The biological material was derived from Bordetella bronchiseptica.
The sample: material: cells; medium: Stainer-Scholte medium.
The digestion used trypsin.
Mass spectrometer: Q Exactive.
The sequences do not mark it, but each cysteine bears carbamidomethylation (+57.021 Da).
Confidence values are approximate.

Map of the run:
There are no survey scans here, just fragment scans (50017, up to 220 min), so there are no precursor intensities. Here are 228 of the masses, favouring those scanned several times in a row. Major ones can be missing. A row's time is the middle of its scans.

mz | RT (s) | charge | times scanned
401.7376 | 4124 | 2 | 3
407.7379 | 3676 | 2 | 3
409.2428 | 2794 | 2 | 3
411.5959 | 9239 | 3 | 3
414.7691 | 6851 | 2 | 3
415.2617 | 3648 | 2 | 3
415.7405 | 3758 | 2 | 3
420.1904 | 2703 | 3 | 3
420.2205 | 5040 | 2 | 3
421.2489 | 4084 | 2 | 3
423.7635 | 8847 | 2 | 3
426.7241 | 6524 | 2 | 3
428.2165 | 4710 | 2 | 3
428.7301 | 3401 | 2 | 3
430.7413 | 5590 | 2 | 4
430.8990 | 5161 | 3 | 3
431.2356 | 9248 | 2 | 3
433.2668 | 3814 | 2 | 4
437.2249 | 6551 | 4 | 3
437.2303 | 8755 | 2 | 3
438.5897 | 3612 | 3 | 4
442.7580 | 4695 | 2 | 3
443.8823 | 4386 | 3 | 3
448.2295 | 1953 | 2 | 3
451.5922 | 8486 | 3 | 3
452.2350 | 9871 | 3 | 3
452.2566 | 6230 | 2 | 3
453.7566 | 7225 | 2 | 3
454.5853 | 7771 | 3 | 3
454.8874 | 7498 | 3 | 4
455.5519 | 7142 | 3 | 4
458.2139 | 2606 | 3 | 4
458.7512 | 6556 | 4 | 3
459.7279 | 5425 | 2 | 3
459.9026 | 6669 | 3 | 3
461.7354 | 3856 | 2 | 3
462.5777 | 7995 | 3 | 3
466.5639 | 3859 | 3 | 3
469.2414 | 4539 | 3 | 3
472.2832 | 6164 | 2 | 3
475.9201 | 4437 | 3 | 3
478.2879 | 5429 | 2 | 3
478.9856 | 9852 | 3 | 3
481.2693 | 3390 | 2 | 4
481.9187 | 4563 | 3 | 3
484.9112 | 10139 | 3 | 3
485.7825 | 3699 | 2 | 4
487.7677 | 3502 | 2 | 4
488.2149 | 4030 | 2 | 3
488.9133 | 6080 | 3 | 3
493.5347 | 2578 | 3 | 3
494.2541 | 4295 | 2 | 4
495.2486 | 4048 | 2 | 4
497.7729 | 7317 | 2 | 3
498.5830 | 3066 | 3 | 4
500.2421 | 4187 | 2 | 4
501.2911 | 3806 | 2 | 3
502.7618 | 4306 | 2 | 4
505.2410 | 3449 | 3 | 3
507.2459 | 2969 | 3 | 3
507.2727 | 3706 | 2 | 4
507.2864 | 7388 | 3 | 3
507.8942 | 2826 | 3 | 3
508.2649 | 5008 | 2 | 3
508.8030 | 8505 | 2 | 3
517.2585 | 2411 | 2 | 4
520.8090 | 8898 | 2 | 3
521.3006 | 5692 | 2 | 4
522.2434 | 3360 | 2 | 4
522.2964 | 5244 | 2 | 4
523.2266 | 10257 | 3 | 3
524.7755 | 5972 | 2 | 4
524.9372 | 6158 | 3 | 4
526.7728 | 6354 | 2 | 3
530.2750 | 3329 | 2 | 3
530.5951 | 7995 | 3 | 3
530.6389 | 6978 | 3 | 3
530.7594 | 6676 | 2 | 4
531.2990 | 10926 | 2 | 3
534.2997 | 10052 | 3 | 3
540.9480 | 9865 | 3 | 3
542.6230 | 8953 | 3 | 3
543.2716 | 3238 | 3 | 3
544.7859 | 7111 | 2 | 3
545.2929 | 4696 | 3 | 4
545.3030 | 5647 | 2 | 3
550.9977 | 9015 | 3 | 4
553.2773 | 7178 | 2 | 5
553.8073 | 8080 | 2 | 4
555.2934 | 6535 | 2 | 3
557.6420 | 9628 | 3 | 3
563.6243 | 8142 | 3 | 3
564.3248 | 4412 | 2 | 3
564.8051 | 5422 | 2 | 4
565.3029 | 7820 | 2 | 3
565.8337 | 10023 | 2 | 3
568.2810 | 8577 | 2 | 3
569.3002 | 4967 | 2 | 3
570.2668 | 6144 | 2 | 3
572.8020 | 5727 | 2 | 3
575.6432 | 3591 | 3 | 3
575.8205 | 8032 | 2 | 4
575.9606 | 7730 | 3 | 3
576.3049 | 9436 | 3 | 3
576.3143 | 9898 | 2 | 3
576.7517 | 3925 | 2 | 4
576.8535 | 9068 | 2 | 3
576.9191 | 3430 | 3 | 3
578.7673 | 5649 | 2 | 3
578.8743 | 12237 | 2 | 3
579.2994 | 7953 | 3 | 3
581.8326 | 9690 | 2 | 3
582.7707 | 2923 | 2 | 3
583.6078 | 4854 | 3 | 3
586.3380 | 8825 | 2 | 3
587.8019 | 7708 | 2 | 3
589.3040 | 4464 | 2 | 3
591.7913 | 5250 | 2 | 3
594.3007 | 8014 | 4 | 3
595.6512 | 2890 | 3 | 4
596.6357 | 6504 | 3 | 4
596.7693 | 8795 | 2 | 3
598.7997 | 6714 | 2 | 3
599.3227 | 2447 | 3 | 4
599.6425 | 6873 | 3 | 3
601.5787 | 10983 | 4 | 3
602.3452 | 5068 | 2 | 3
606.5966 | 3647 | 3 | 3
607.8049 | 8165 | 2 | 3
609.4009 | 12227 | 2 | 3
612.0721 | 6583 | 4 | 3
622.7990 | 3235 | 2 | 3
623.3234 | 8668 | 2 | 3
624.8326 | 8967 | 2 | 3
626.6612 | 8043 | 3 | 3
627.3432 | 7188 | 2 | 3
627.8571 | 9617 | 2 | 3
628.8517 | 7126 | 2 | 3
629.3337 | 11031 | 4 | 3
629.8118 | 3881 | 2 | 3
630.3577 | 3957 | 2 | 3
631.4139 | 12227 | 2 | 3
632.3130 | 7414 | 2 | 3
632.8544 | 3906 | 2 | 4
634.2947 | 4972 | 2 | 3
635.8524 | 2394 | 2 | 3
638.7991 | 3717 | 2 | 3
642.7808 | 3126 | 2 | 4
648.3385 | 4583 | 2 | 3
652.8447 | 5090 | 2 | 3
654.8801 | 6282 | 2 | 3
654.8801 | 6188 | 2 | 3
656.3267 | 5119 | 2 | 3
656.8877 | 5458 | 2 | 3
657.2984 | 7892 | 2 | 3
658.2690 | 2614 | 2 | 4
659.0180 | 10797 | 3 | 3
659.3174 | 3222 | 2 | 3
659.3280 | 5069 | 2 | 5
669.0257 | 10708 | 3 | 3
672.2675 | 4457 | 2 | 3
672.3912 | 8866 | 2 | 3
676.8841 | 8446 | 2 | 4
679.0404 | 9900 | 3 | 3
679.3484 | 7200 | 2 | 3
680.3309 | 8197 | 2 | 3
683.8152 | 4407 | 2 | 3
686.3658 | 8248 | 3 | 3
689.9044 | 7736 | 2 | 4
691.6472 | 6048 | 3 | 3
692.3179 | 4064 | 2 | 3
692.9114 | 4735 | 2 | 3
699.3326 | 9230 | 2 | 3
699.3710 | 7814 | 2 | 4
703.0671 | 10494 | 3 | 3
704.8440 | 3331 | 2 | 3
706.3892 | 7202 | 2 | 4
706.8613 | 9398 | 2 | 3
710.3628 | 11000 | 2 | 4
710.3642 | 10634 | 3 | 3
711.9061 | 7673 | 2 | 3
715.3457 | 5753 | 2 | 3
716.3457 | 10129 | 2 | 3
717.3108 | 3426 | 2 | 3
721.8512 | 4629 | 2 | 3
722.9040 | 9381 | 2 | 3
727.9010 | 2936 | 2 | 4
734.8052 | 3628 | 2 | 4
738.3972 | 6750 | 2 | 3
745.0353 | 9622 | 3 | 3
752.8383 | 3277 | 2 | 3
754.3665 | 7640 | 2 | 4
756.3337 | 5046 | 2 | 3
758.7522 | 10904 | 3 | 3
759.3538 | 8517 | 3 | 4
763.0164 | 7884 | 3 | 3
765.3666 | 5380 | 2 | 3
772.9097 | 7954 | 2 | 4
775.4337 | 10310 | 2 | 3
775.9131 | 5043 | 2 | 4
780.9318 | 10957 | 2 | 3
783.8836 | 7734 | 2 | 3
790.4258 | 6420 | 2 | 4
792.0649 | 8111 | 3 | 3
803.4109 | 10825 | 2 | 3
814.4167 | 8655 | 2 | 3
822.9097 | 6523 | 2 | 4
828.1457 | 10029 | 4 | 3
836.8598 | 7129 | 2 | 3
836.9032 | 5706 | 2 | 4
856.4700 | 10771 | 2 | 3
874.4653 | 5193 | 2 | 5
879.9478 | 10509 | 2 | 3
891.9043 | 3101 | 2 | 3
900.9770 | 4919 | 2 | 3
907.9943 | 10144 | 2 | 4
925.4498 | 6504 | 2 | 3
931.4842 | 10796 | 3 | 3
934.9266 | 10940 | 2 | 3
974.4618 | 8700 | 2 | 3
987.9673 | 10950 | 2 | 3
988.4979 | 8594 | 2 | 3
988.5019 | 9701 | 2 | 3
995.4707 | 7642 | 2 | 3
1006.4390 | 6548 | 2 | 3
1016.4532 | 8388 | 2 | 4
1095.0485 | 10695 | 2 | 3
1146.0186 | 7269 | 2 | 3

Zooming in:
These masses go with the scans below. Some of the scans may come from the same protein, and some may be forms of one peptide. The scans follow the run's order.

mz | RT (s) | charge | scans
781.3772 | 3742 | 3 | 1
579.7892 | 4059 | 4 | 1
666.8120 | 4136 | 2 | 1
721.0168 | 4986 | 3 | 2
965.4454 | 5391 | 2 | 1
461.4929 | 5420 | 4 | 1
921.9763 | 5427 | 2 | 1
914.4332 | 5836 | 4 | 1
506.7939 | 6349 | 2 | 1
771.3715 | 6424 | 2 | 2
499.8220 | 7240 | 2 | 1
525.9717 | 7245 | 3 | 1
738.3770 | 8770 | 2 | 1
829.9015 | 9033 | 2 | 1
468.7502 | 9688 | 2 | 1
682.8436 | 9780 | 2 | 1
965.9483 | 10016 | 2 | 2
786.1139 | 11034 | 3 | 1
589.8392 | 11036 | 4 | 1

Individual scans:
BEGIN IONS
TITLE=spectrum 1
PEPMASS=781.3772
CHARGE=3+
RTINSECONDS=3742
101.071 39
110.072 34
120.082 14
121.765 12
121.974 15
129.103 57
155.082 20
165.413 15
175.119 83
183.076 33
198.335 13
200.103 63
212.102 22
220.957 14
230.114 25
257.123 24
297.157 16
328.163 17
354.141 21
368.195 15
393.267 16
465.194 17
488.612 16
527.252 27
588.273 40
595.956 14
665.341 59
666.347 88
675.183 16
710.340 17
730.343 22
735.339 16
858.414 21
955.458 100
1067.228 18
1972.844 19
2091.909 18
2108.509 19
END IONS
Assignment: AQQQAAGATTTQTQPGAAAPSNDR selected as M+1, probability 0.90
Protein: Flagellar M-ring protein (fliF, A0A0H3LVQ5)
Marked peaks: [(101.071, "Imm-Q"), (175.119, "y1"), (183.076, "b2-NH3"), (200.103, "b2"), (212.102, "internal-GAT-H2O"), (230.114, "internal-GAT"), (297.157, "internal-PGAA"), (328.163, "b3"), (368.195, "internal-PGAAA"), (527.252, "b5"), (588.273, "y5"), (730.343, "y7"), (858.414, "y9"), (955.458, "y10")]

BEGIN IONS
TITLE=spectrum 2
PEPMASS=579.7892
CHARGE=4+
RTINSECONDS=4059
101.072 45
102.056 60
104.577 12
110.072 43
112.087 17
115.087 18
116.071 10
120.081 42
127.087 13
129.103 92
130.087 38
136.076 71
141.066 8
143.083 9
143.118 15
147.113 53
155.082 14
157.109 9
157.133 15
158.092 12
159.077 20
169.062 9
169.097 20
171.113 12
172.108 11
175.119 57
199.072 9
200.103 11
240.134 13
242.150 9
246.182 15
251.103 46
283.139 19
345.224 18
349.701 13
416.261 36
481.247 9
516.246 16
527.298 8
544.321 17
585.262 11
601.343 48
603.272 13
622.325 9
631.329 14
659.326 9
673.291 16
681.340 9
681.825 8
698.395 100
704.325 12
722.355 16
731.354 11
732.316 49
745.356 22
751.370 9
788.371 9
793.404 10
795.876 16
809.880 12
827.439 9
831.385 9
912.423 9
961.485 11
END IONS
Assignment: REETSEVYRPNQEPGQAAVR, probability 0.99
Protein: Flagellar M-ring protein (fliF, A0A0H3LVQ5)
Marked peaks: [(101.072, "Imm-Q"), (102.056, "Imm-E"), (112.087, "Imm-R-NH3"), (136.076, "Imm-Y"), (157.109, "y1-H2O"), (158.092, "y1-NH3"), (175.119, "y1"), (242.150, "internal-AAV"), (283.139, "internal-PGQ"), (345.224, "y3"), (349.701, "y7(2+)"), (416.261, "y4"), (516.246, "b4"), (527.298, "y5-NH3"), (544.321, "y5"), (585.262, "b5-H2O"), (601.343, "y6"), (603.272, "b5"), (698.395, "y7"), (704.325, "a6"), (732.316, "b6"), (745.356, "b12(2+)"), (809.880, "b13(2+)"), (827.439, "y8"), (831.385, "b7")]

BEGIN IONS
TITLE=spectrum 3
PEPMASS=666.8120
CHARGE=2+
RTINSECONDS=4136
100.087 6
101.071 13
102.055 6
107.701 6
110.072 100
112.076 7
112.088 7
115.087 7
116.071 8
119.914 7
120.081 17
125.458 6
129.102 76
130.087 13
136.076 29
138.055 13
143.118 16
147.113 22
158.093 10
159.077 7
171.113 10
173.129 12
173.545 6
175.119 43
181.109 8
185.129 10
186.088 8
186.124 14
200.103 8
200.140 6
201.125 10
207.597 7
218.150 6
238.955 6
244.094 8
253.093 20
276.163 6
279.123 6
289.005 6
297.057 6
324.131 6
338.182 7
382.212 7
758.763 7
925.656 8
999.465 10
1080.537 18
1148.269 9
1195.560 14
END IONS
Assignment: HDATINYEVDR, probability 0.75; or none of these, probability 0.25
Protein: Flagellar M-ring protein (fliF, A0A0H3LVQ5), if the peptide is right
Marked peaks: [(102.055, "Imm-E"), (110.072, "Imm-H"), (112.088, "Imm-R-NH3"), (136.076, "Imm-Y"), (158.093, "y1-NH3"), (175.119, "y1"), (253.093, "b2"), (324.131, "b3"), (1080.537, "y9"), (1195.560, "y10")]

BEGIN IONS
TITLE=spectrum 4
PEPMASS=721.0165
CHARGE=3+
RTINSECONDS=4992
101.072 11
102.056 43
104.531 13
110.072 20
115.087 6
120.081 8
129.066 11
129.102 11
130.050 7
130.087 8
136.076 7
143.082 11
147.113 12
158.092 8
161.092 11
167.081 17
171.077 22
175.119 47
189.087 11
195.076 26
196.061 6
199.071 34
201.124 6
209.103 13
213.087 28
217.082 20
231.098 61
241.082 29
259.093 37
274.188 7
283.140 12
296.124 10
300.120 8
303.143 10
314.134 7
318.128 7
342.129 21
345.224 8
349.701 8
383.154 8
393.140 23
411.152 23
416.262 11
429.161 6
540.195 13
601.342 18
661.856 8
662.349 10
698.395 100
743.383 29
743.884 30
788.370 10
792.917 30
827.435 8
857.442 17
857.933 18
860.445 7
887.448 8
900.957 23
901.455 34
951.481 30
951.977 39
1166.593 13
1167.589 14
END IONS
Assignment: EETSEVYRPNQEPGQAAVR selected as M+1, probability 0.99
Protein: Flagellar M-ring protein (fliF, A0A0H3LVQ5)
Marked peaks: [(101.072, "Imm-Q"), (102.056, "a1"), (115.087, "internal-AA-CO"), (136.076, "Imm-Y"), (143.082, "internal-AA"), (158.092, "y1-NH3"), (161.092, "internal-TS-CO"), (171.077, "internal-TS-H2O"), (175.119, "y1"), (189.087, "internal-TS"), (199.071, "internal-SE-H2O"), (217.082, "internal-SE"), (231.098, "a2"), (241.082, "b2-H2O"), (259.093, "b2"), (274.188, "y2"), (283.140, "internal-PGQ"), (300.120, "internal-ETS-H2O"), (318.128, "internal-ETS"), (342.129, "b3-H2O"), (345.224, "y3"), (349.701, "y7(2+)"), (416.262, "y4"), (429.161, "b4-H2O"), (601.342, "y6"), (661.856, "y12(2+)"), (698.395, "y7"), (743.383, "y13(2+)"), (743.884, "y13(2+) 13C"), (792.917, "y14(2+)"), (827.435, "y8"), (857.442, "y15(2+)"), (900.957, "y16(2+)"), (901.455, "y16(2+) 13C"), (951.481, "y17(2+)"), (951.977, "y17(2+) 13C"), (1166.593, "y11"), (1167.589, "y11 13C")]

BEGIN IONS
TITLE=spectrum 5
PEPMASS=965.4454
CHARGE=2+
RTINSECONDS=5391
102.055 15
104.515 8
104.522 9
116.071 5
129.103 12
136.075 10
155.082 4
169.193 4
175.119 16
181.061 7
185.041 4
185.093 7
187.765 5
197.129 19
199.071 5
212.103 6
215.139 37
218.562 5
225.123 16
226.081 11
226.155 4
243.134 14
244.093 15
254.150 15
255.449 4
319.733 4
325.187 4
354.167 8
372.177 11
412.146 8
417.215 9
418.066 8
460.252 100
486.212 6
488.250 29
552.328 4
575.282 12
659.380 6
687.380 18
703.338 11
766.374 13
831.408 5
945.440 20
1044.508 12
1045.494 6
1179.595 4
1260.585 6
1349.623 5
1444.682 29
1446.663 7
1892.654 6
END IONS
Assignment: ELENPSSEVNQQDPSTR, probability 0.99
Protein: Glucose-6-phosphate isomerase (pgi, Q7WP01)
Marked peaks: [(102.055, "a1"), (175.119, "y1"), (185.093, "internal-PS"), (212.103, "internal-NP"), (215.139, "a2"), (225.123, "b2-H2O"), (226.081, "internal-EN-H2O"), (243.134, "b2"), (244.093, "internal-EN"), (354.167, "b3-H2O"), (372.177, "b3"), (460.252, "y4"), (575.282, "y5"), (703.338, "y6"), (945.440, "y8"), (1044.508, "y9"), (1260.585, "y11"), (1444.682, "y13")]

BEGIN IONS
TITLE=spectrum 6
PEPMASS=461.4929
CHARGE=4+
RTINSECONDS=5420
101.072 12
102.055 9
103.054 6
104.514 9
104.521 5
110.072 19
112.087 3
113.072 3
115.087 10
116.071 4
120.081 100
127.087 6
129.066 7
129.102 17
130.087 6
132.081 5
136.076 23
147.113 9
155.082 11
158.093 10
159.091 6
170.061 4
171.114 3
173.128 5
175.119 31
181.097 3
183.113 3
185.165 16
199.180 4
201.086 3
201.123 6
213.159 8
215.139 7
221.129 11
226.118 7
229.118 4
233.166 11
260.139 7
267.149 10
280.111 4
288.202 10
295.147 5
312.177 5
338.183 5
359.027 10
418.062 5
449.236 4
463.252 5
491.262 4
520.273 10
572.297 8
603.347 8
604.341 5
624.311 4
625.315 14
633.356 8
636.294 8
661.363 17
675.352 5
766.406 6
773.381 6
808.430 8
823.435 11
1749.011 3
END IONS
Assignment: LVESDPQQAEILAHHR, probability 0.90
Protein: Glucose-6-phosphate isomerase (pgi, Q7WP01)
Marked peaks: [(101.072, "Imm-Q"), (102.055, "Imm-E"), (110.072, "Imm-H"), (112.087, "Imm-R-NH3"), (158.093, "y1-NH3"), (175.119, "y1"), (185.165, "a2"), (213.159, "b2"), (312.177, "y2"), (449.236, "y3"), (520.273, "y4"), (633.356, "y5")]

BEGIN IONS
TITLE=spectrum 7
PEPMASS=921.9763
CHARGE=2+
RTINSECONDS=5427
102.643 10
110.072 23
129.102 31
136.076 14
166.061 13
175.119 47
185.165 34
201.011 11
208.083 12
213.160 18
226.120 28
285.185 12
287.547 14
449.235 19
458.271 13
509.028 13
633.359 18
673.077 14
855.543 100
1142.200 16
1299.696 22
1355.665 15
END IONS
The same neutral mass as scan 6, in a different charge state and at about the same time. The peaks in common include that scan's b2, y1, y3 and y5.
Assignment: LVESDPQQAEILAHHR, probability 0.90
Protein: Glucose-6-phosphate isomerase (pgi, Q7WP01)
Marked peaks: [(110.072, "Imm-H"), (175.119, "y1"), (185.165, "a2"), (213.160, "b2"), (449.235, "y3"), (633.359, "y5"), (1299.696, "y11")]

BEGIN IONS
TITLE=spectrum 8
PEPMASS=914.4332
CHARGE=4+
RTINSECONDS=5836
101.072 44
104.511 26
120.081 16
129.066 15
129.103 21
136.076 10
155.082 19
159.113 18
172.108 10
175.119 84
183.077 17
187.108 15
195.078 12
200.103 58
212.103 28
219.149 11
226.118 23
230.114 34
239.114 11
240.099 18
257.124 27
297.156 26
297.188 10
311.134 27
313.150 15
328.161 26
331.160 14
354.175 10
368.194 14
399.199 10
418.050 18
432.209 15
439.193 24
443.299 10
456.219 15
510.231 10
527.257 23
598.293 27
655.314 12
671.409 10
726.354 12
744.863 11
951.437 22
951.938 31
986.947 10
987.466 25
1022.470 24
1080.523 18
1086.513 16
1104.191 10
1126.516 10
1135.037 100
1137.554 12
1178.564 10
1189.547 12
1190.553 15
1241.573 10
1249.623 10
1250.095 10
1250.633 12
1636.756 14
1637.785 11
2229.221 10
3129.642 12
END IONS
Assignment: AQQQAAGATTTQTQPGAAAPSNDRHDATINYEVDR, probability 0.90
Protein: Flagellar M-ring protein (fliF, A0A0H3LVQ5)
Marked peaks: [(101.072, "Imm-Q"), (129.066, "internal-AG"), (136.076, "Imm-Y"), (155.082, "internal-PG"), (172.108, "a2"), (175.119, "y1"), (183.077, "b2-NH3"), (200.103, "b2"), (212.103, "internal-TQ-H2O"), (226.118, "internal-QP"), (230.114, "internal-TQ"), (257.124, "internal-QQ"), (297.156, "internal-PGAA"), (311.134, "b3-NH3"), (313.150, "internal-TTQ-H2O"), (328.161, "b3"), (331.160, "internal-TTQ"), (354.175, "internal-QPGA"), (368.194, "internal-PGAAA"), (399.199, "internal-QQAA"), (432.209, "internal-TTTQ"), (439.193, "b4-NH3"), (456.219, "b4"), (510.231, "b5-NH3"), (527.257, "b5"), (598.293, "b6"), (655.314, "b7"), (726.354, "b8"), (744.863, "y12(2+)"), (951.437, "y16(2+)"), (951.938, "y16(2+) 13C"), (986.947, "y17(2+)"), (1022.470, "y18(2+)"), (1080.523, "y9"), (1086.513, "y20(2+)"), (1126.516, "y21-NH3(2+)"), (1135.037, "y21(2+)"), (1190.553, "y22-NH3(2+)"), (1241.573, "b13-NH3")]

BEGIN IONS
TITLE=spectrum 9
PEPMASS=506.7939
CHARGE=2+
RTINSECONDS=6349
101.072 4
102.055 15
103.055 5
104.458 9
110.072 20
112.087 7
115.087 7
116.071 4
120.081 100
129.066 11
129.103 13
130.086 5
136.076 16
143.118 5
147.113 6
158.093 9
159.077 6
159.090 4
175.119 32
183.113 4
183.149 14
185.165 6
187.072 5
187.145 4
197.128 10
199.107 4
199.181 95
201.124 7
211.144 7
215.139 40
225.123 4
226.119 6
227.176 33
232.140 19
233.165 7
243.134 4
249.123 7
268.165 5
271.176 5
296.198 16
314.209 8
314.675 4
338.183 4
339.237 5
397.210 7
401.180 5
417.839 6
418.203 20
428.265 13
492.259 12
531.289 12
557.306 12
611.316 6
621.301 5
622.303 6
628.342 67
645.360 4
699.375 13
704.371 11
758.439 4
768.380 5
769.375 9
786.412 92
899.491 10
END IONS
Assignment: LLSAPLGEGR, probability 0.99
Protein: Flagellar M-ring protein (fliF, A0A0H3LVQ5)
Marked peaks: [(102.055, "Imm-E"), (112.087, "Imm-R-NH3"), (158.093, "y1-NH3"), (159.077, "internal-SA"), (175.119, "y1"), (183.113, "internal-LS-H2O"), (183.149, "internal-PL-CO"), (187.072, "internal-GE"), (199.181, "a2"), (201.124, "internal-LS"), (211.144, "internal-PL"), (227.176, "b2"), (232.140, "y2"), (268.165, "internal-PLG"), (296.198, "b3-H2O"), (314.209, "b3"), (314.675, "y6(2+)"), (397.210, "internal-PLGE"), (401.180, "y4-NH3"), (418.203, "y4"), (531.289, "y5"), (611.316, "y6-NH3"), (628.342, "y6"), (699.375, "y7"), (786.412, "y8"), (899.491, "y9")]

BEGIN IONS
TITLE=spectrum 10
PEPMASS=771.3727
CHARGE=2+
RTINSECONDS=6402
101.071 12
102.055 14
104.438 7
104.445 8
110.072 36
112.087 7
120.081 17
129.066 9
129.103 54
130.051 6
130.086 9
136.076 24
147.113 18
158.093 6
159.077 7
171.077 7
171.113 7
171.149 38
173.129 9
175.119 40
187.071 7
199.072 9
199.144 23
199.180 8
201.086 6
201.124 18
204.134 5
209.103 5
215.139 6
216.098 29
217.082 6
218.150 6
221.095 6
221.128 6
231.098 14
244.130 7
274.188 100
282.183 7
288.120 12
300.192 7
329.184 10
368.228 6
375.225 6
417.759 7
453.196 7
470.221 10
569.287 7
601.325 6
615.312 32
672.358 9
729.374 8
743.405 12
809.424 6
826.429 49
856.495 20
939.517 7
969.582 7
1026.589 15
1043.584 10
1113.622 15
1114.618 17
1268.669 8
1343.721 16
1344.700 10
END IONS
Assignment: EGESEALPPEELNK, probability 0.80; or none of these, probability 0.20
Protein: Flagellar M-ring protein (fliF, A0A0H3LVQ5), if the peptide is right
Marked peaks: [(102.055, "a1"), (129.103, "y1-H2O"), (130.086, "y1-NH3"), (147.113, "y1"), (159.077, "a2"), (187.071, "b2"), (244.130, "y2-NH3"), (288.120, "a3"), (729.374, "y6"), (826.429, "y7"), (939.517, "y8")]
Probable co-eluting peptide: VVTESGILKPEDVR [z=2] - y1 175.119, b2 199.144, y2 274.188, b3 300.192, y5 615.312, y6 743.405, y9 1026.589, y10 1113.622, b12 1268.669, y12 1343.721

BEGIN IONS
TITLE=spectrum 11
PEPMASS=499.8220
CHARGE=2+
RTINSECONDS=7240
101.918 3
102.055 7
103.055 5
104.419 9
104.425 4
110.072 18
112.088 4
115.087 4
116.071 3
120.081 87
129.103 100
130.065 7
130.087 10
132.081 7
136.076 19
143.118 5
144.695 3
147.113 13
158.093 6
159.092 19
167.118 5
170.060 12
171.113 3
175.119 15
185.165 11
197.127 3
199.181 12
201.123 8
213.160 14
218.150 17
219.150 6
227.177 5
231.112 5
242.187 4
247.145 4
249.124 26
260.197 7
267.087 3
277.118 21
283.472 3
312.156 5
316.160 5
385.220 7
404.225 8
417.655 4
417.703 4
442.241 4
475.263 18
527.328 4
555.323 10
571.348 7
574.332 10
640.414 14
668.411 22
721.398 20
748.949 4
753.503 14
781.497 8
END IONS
Assignment: no peptide assigned

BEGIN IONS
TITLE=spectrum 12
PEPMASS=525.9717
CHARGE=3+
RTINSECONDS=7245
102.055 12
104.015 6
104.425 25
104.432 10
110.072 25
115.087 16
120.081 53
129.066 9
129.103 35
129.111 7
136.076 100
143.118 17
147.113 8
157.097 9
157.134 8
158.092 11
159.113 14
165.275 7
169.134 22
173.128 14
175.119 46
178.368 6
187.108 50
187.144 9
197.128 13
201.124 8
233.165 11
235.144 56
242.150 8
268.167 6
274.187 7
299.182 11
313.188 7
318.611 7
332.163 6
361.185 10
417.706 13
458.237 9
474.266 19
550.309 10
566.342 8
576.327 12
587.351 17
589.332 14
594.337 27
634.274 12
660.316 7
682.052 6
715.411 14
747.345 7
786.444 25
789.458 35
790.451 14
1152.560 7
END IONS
Assignment: AARPPTPVAGAILGER, probability 0.99
Protein: Glucose-6-phosphate isomerase (pgi, Q7WP01)
Marked peaks: [(102.055, "Imm-E"), (115.087, "a2"), (158.092, "y1-NH3"), (175.119, "y1"), (242.150, "internal-GAI"), (268.167, "internal-PVA"), (299.182, "b3"), (313.188, "internal-AGAI"), (361.185, "y3"), (474.266, "y4"), (566.342, "a6"), (576.327, "b6-H2O"), (587.351, "y5"), (594.337, "b6"), (715.411, "y7"), (786.444, "y8"), (790.451, "b8")]

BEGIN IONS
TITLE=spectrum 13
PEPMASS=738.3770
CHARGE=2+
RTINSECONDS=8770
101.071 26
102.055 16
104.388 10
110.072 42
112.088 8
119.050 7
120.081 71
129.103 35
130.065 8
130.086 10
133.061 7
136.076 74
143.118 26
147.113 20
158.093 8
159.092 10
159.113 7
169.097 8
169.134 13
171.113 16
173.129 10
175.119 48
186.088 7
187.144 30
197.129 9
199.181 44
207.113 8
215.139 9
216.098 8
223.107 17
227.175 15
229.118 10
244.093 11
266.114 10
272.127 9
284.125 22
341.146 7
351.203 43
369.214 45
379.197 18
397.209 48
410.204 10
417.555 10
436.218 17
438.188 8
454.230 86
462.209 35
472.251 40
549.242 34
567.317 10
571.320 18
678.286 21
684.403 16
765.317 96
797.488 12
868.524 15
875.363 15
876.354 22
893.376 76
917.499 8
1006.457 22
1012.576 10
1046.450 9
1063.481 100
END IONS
Assignment: FSDNGSALLVPAER, probability 0.99
Protein: Flagellar M-ring protein (fliF, A0A0H3LVQ5)
Marked peaks: [(102.055, "Imm-E"), (112.088, "Imm-R-NH3"), (120.081, "Imm-F"), (158.093, "y1-NH3"), (175.119, "y1"), (207.113, "a2"), (472.251, "y4"), (571.320, "y5"), (684.403, "y6"), (797.488, "y7"), (868.524, "y8"), (1012.576, "y10")]

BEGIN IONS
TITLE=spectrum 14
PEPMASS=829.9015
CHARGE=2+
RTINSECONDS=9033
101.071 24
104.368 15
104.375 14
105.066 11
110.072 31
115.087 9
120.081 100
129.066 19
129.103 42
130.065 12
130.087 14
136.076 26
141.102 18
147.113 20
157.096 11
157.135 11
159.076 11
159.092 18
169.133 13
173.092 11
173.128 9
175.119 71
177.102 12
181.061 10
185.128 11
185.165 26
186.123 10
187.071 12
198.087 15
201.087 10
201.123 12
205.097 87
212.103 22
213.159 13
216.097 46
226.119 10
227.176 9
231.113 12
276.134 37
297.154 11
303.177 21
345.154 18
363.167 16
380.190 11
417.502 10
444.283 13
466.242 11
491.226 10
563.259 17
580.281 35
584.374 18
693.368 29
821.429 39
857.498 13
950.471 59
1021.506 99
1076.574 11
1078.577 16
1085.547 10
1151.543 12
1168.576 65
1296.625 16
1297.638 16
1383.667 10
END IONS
Assignment: FGASQFAEQINYQR, probability 0.99
Protein: Flagellar M-ring protein (fliF, A0A0H3LVQ5)
Marked peaks: [(101.071, "Imm-Q"), (120.081, "Imm-F"), (129.066, "internal-GA"), (136.076, "Imm-Y"), (159.076, "internal-AS"), (173.092, "internal-AE-CO"), (175.119, "y1"), (177.102, "a2"), (198.087, "internal-SQ-H2O"), (201.087, "internal-AE"), (205.097, "b2"), (216.097, "internal-SQ"), (276.134, "b3"), (303.177, "y2"), (345.154, "b4-H2O"), (363.167, "b4"), (466.242, "y3"), (491.226, "b5"), (563.259, "y4-NH3"), (580.281, "y4"), (693.368, "y5"), (821.429, "y6"), (950.471, "y7"), (1021.506, "y8"), (1151.543, "y9-NH3"), (1168.576, "y9"), (1296.625, "y10"), (1297.638, "y10 13C"), (1383.667, "y11")]

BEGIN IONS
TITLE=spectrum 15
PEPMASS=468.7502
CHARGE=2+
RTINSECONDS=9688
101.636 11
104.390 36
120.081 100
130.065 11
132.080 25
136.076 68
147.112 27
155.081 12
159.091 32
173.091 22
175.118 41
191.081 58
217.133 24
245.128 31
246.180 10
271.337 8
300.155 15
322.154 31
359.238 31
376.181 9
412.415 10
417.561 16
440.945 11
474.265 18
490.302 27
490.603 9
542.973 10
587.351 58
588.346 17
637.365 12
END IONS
Assignment: YWIDALR, probability 0.80; or none of these, probability 0.20
Protein: Glucose-6-phosphate isomerase (pgi, Q7WP01), if the peptide is right
Marked peaks: [(136.076, "Imm-Y"), (159.091, "Imm-W"), (175.118, "y1"), (300.155, "internal-IDA"), (322.154, "a2"), (359.238, "y3"), (474.265, "y4"), (587.351, "y5")]

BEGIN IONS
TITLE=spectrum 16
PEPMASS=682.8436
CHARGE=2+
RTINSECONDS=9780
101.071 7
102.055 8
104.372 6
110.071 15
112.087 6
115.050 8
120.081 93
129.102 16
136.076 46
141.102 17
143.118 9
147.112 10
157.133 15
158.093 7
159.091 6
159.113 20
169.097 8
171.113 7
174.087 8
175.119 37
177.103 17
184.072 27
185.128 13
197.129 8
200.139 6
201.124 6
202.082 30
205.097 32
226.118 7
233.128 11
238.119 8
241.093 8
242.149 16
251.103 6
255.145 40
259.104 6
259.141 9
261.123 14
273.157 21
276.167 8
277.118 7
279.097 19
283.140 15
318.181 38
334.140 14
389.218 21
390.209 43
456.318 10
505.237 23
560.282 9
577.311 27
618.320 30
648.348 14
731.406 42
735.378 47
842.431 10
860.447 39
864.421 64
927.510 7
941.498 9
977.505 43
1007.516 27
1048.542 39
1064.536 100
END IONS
Assignment: GGSVGFELLDNTR, probability 0.99
Protein: Flagellar M-ring protein (fliF, A0A0H3LVQ5)
Marked peaks: [(102.055, "Imm-E"), (112.087, "Imm-R-NH3"), (115.050, "b2"), (120.081, "Imm-F"), (158.093, "y1-NH3"), (174.087, "a3"), (175.119, "y1"), (184.072, "b3-H2O"), (202.082, "b3"), (259.141, "y2-NH3"), (276.167, "y2"), (277.118, "internal-FE"), (283.140, "b4-H2O"), (334.140, "internal-GFE"), (390.209, "y3"), (505.237, "b6"), (618.320, "y5"), (731.406, "y6"), (860.447, "b9"), (1007.516, "y8"), (1064.536, "y9")]
Probable co-eluting peptide: FGIAIESAPAAYR [z=2] - b2 205.097, b3 318.181, b4 389.218, y5 577.311, y6 648.348, y7 735.378, y8 864.421, y9 977.505, y10 1048.542

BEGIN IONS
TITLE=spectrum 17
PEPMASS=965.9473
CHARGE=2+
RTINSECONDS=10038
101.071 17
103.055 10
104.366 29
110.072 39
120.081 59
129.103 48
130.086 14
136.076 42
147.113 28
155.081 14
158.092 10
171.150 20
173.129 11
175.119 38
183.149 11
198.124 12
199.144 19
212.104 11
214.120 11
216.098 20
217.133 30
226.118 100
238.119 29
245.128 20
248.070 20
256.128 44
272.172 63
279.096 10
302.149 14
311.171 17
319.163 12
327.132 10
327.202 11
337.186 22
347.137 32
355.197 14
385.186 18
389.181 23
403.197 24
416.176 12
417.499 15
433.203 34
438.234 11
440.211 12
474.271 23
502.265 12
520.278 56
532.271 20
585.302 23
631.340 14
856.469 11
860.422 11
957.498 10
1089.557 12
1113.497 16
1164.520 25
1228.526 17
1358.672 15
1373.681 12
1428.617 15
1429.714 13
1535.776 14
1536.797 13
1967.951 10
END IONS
Assignment: unidentified

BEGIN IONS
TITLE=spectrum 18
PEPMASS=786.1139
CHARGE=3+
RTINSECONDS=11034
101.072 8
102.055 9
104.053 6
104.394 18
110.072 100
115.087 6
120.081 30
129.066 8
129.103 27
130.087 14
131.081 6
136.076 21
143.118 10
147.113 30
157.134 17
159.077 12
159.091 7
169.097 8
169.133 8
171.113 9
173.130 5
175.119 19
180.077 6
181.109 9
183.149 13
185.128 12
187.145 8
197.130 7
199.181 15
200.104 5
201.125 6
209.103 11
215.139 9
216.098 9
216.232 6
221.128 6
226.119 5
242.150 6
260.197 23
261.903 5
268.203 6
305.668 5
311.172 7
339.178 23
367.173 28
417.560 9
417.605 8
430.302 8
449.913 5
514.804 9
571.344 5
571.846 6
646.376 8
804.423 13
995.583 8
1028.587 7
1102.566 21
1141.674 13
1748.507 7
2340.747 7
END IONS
Assignment: SAAHPLRPVVLIGDNGLTDAVLK, probability 0.90
Protein: CRS1/YhbY domain protein (L490_1233, A0ABR4R8P6)
Marked peaks: [(110.072, "Imm-H"), (129.103, "y1-H2O"), (130.087, "y1-NH3"), (131.081, "a2"), (147.113, "y1"), (159.077, "b2"), (260.197, "y2"), (339.178, "a4"), (367.173, "b4"), (430.302, "y4"), (514.804, "b10(2+)"), (571.344, "b11(2+)"), (571.846, "b11(2+) 13C"), (646.376, "y6"), (995.583, "y19(2+)"), (1028.587, "b10"), (1102.566, "y11"), (1141.674, "b11")]

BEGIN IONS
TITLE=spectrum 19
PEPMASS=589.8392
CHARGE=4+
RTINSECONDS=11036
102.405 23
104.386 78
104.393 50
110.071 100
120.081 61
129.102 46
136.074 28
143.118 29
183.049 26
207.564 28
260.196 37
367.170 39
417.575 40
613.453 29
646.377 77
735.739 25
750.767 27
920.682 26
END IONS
Same neutral mass as scan 18, in a different charge state and at about the same time. Shared peaks include scan 18's b4, y2 and y6.
Assignment: SAAHPLRPVVLIGDNGLTDAVLK, probability 0.60; or none of these, probability 0.40
Protein: CRS1/YhbY domain protein (L490_1233, A0ABR4R8P6), if the peptide is right
Marked peaks: [(110.071, "Imm-H"), (129.102, "y1-H2O"), (260.196, "y2"), (367.170, "b4"), (646.377, "y6")]

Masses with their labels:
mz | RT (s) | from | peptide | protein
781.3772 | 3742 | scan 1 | AQQQAAGATTTQTQPGAAAPSNDR selected as M+1 | fliF
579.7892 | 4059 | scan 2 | REETSEVYRPNQEPGQAAVR | fliF
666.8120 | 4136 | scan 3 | HDATINYEVDR (uncertain) | fliF, if the peptide is right
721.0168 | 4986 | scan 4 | EETSEVYRPNQEPGQAAVR selected as M+1 | fliF
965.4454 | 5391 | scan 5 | ELENPSSEVNQQDPSTR | pgi
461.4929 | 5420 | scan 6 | LVESDPQQAEILAHHR | pgi
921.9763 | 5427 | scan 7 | LVESDPQQAEILAHHR | pgi
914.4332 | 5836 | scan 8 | AQQQAAGATTTQTQPGAAAPSNDRHDATINYEVDR | fliF
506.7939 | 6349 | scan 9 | LLSAPLGEGR | fliF
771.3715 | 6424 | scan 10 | EGESEALPPEELNK (uncertain) | fliF, if the peptide is right
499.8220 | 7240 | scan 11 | unlabelled | -
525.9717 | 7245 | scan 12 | AARPPTPVAGAILGER | pgi
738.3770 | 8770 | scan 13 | FSDNGSALLVPAER | fliF
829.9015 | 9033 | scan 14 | FGASQFAEQINYQR | fliF
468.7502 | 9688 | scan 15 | YWIDALR (uncertain) | pgi, if the peptide is right
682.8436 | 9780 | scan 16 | GGSVGFELLDNTR | fliF
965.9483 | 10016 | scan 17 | unlabelled | -
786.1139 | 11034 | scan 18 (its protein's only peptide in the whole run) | SAAHPLRPVVLIGDNGLTDAVLK | CRS1/YhbY domain protein (A0ABR4R8P6) (rests on one peptide)
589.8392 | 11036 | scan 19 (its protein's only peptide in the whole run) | SAAHPLRPVVLIGDNGLTDAVLK (uncertain) | CRS1/YhbY domain protein (A0ABR4R8P6), if the peptide is right (rests on one peptide)

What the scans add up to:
- Scans 1, 2, 4, 8, 9, 13, 14 and 16: 8 peptides of Flagellar M-ring protein (fliF, A0A0H3LVQ5). These scans cover residues 80-93, 109-135, 220-229, 276-295 and 347-381 of its 558 residues. Scans 3 and 10 may belong here too.
- Scans 5, 6, 7 and 12: 3 peptides of Glucose-6-phosphate isomerase (pgi, Q7WP01). These scans cover residues 90-105, 418-433 and 495-511 of its 521 residues. Scan 15 may belong here too.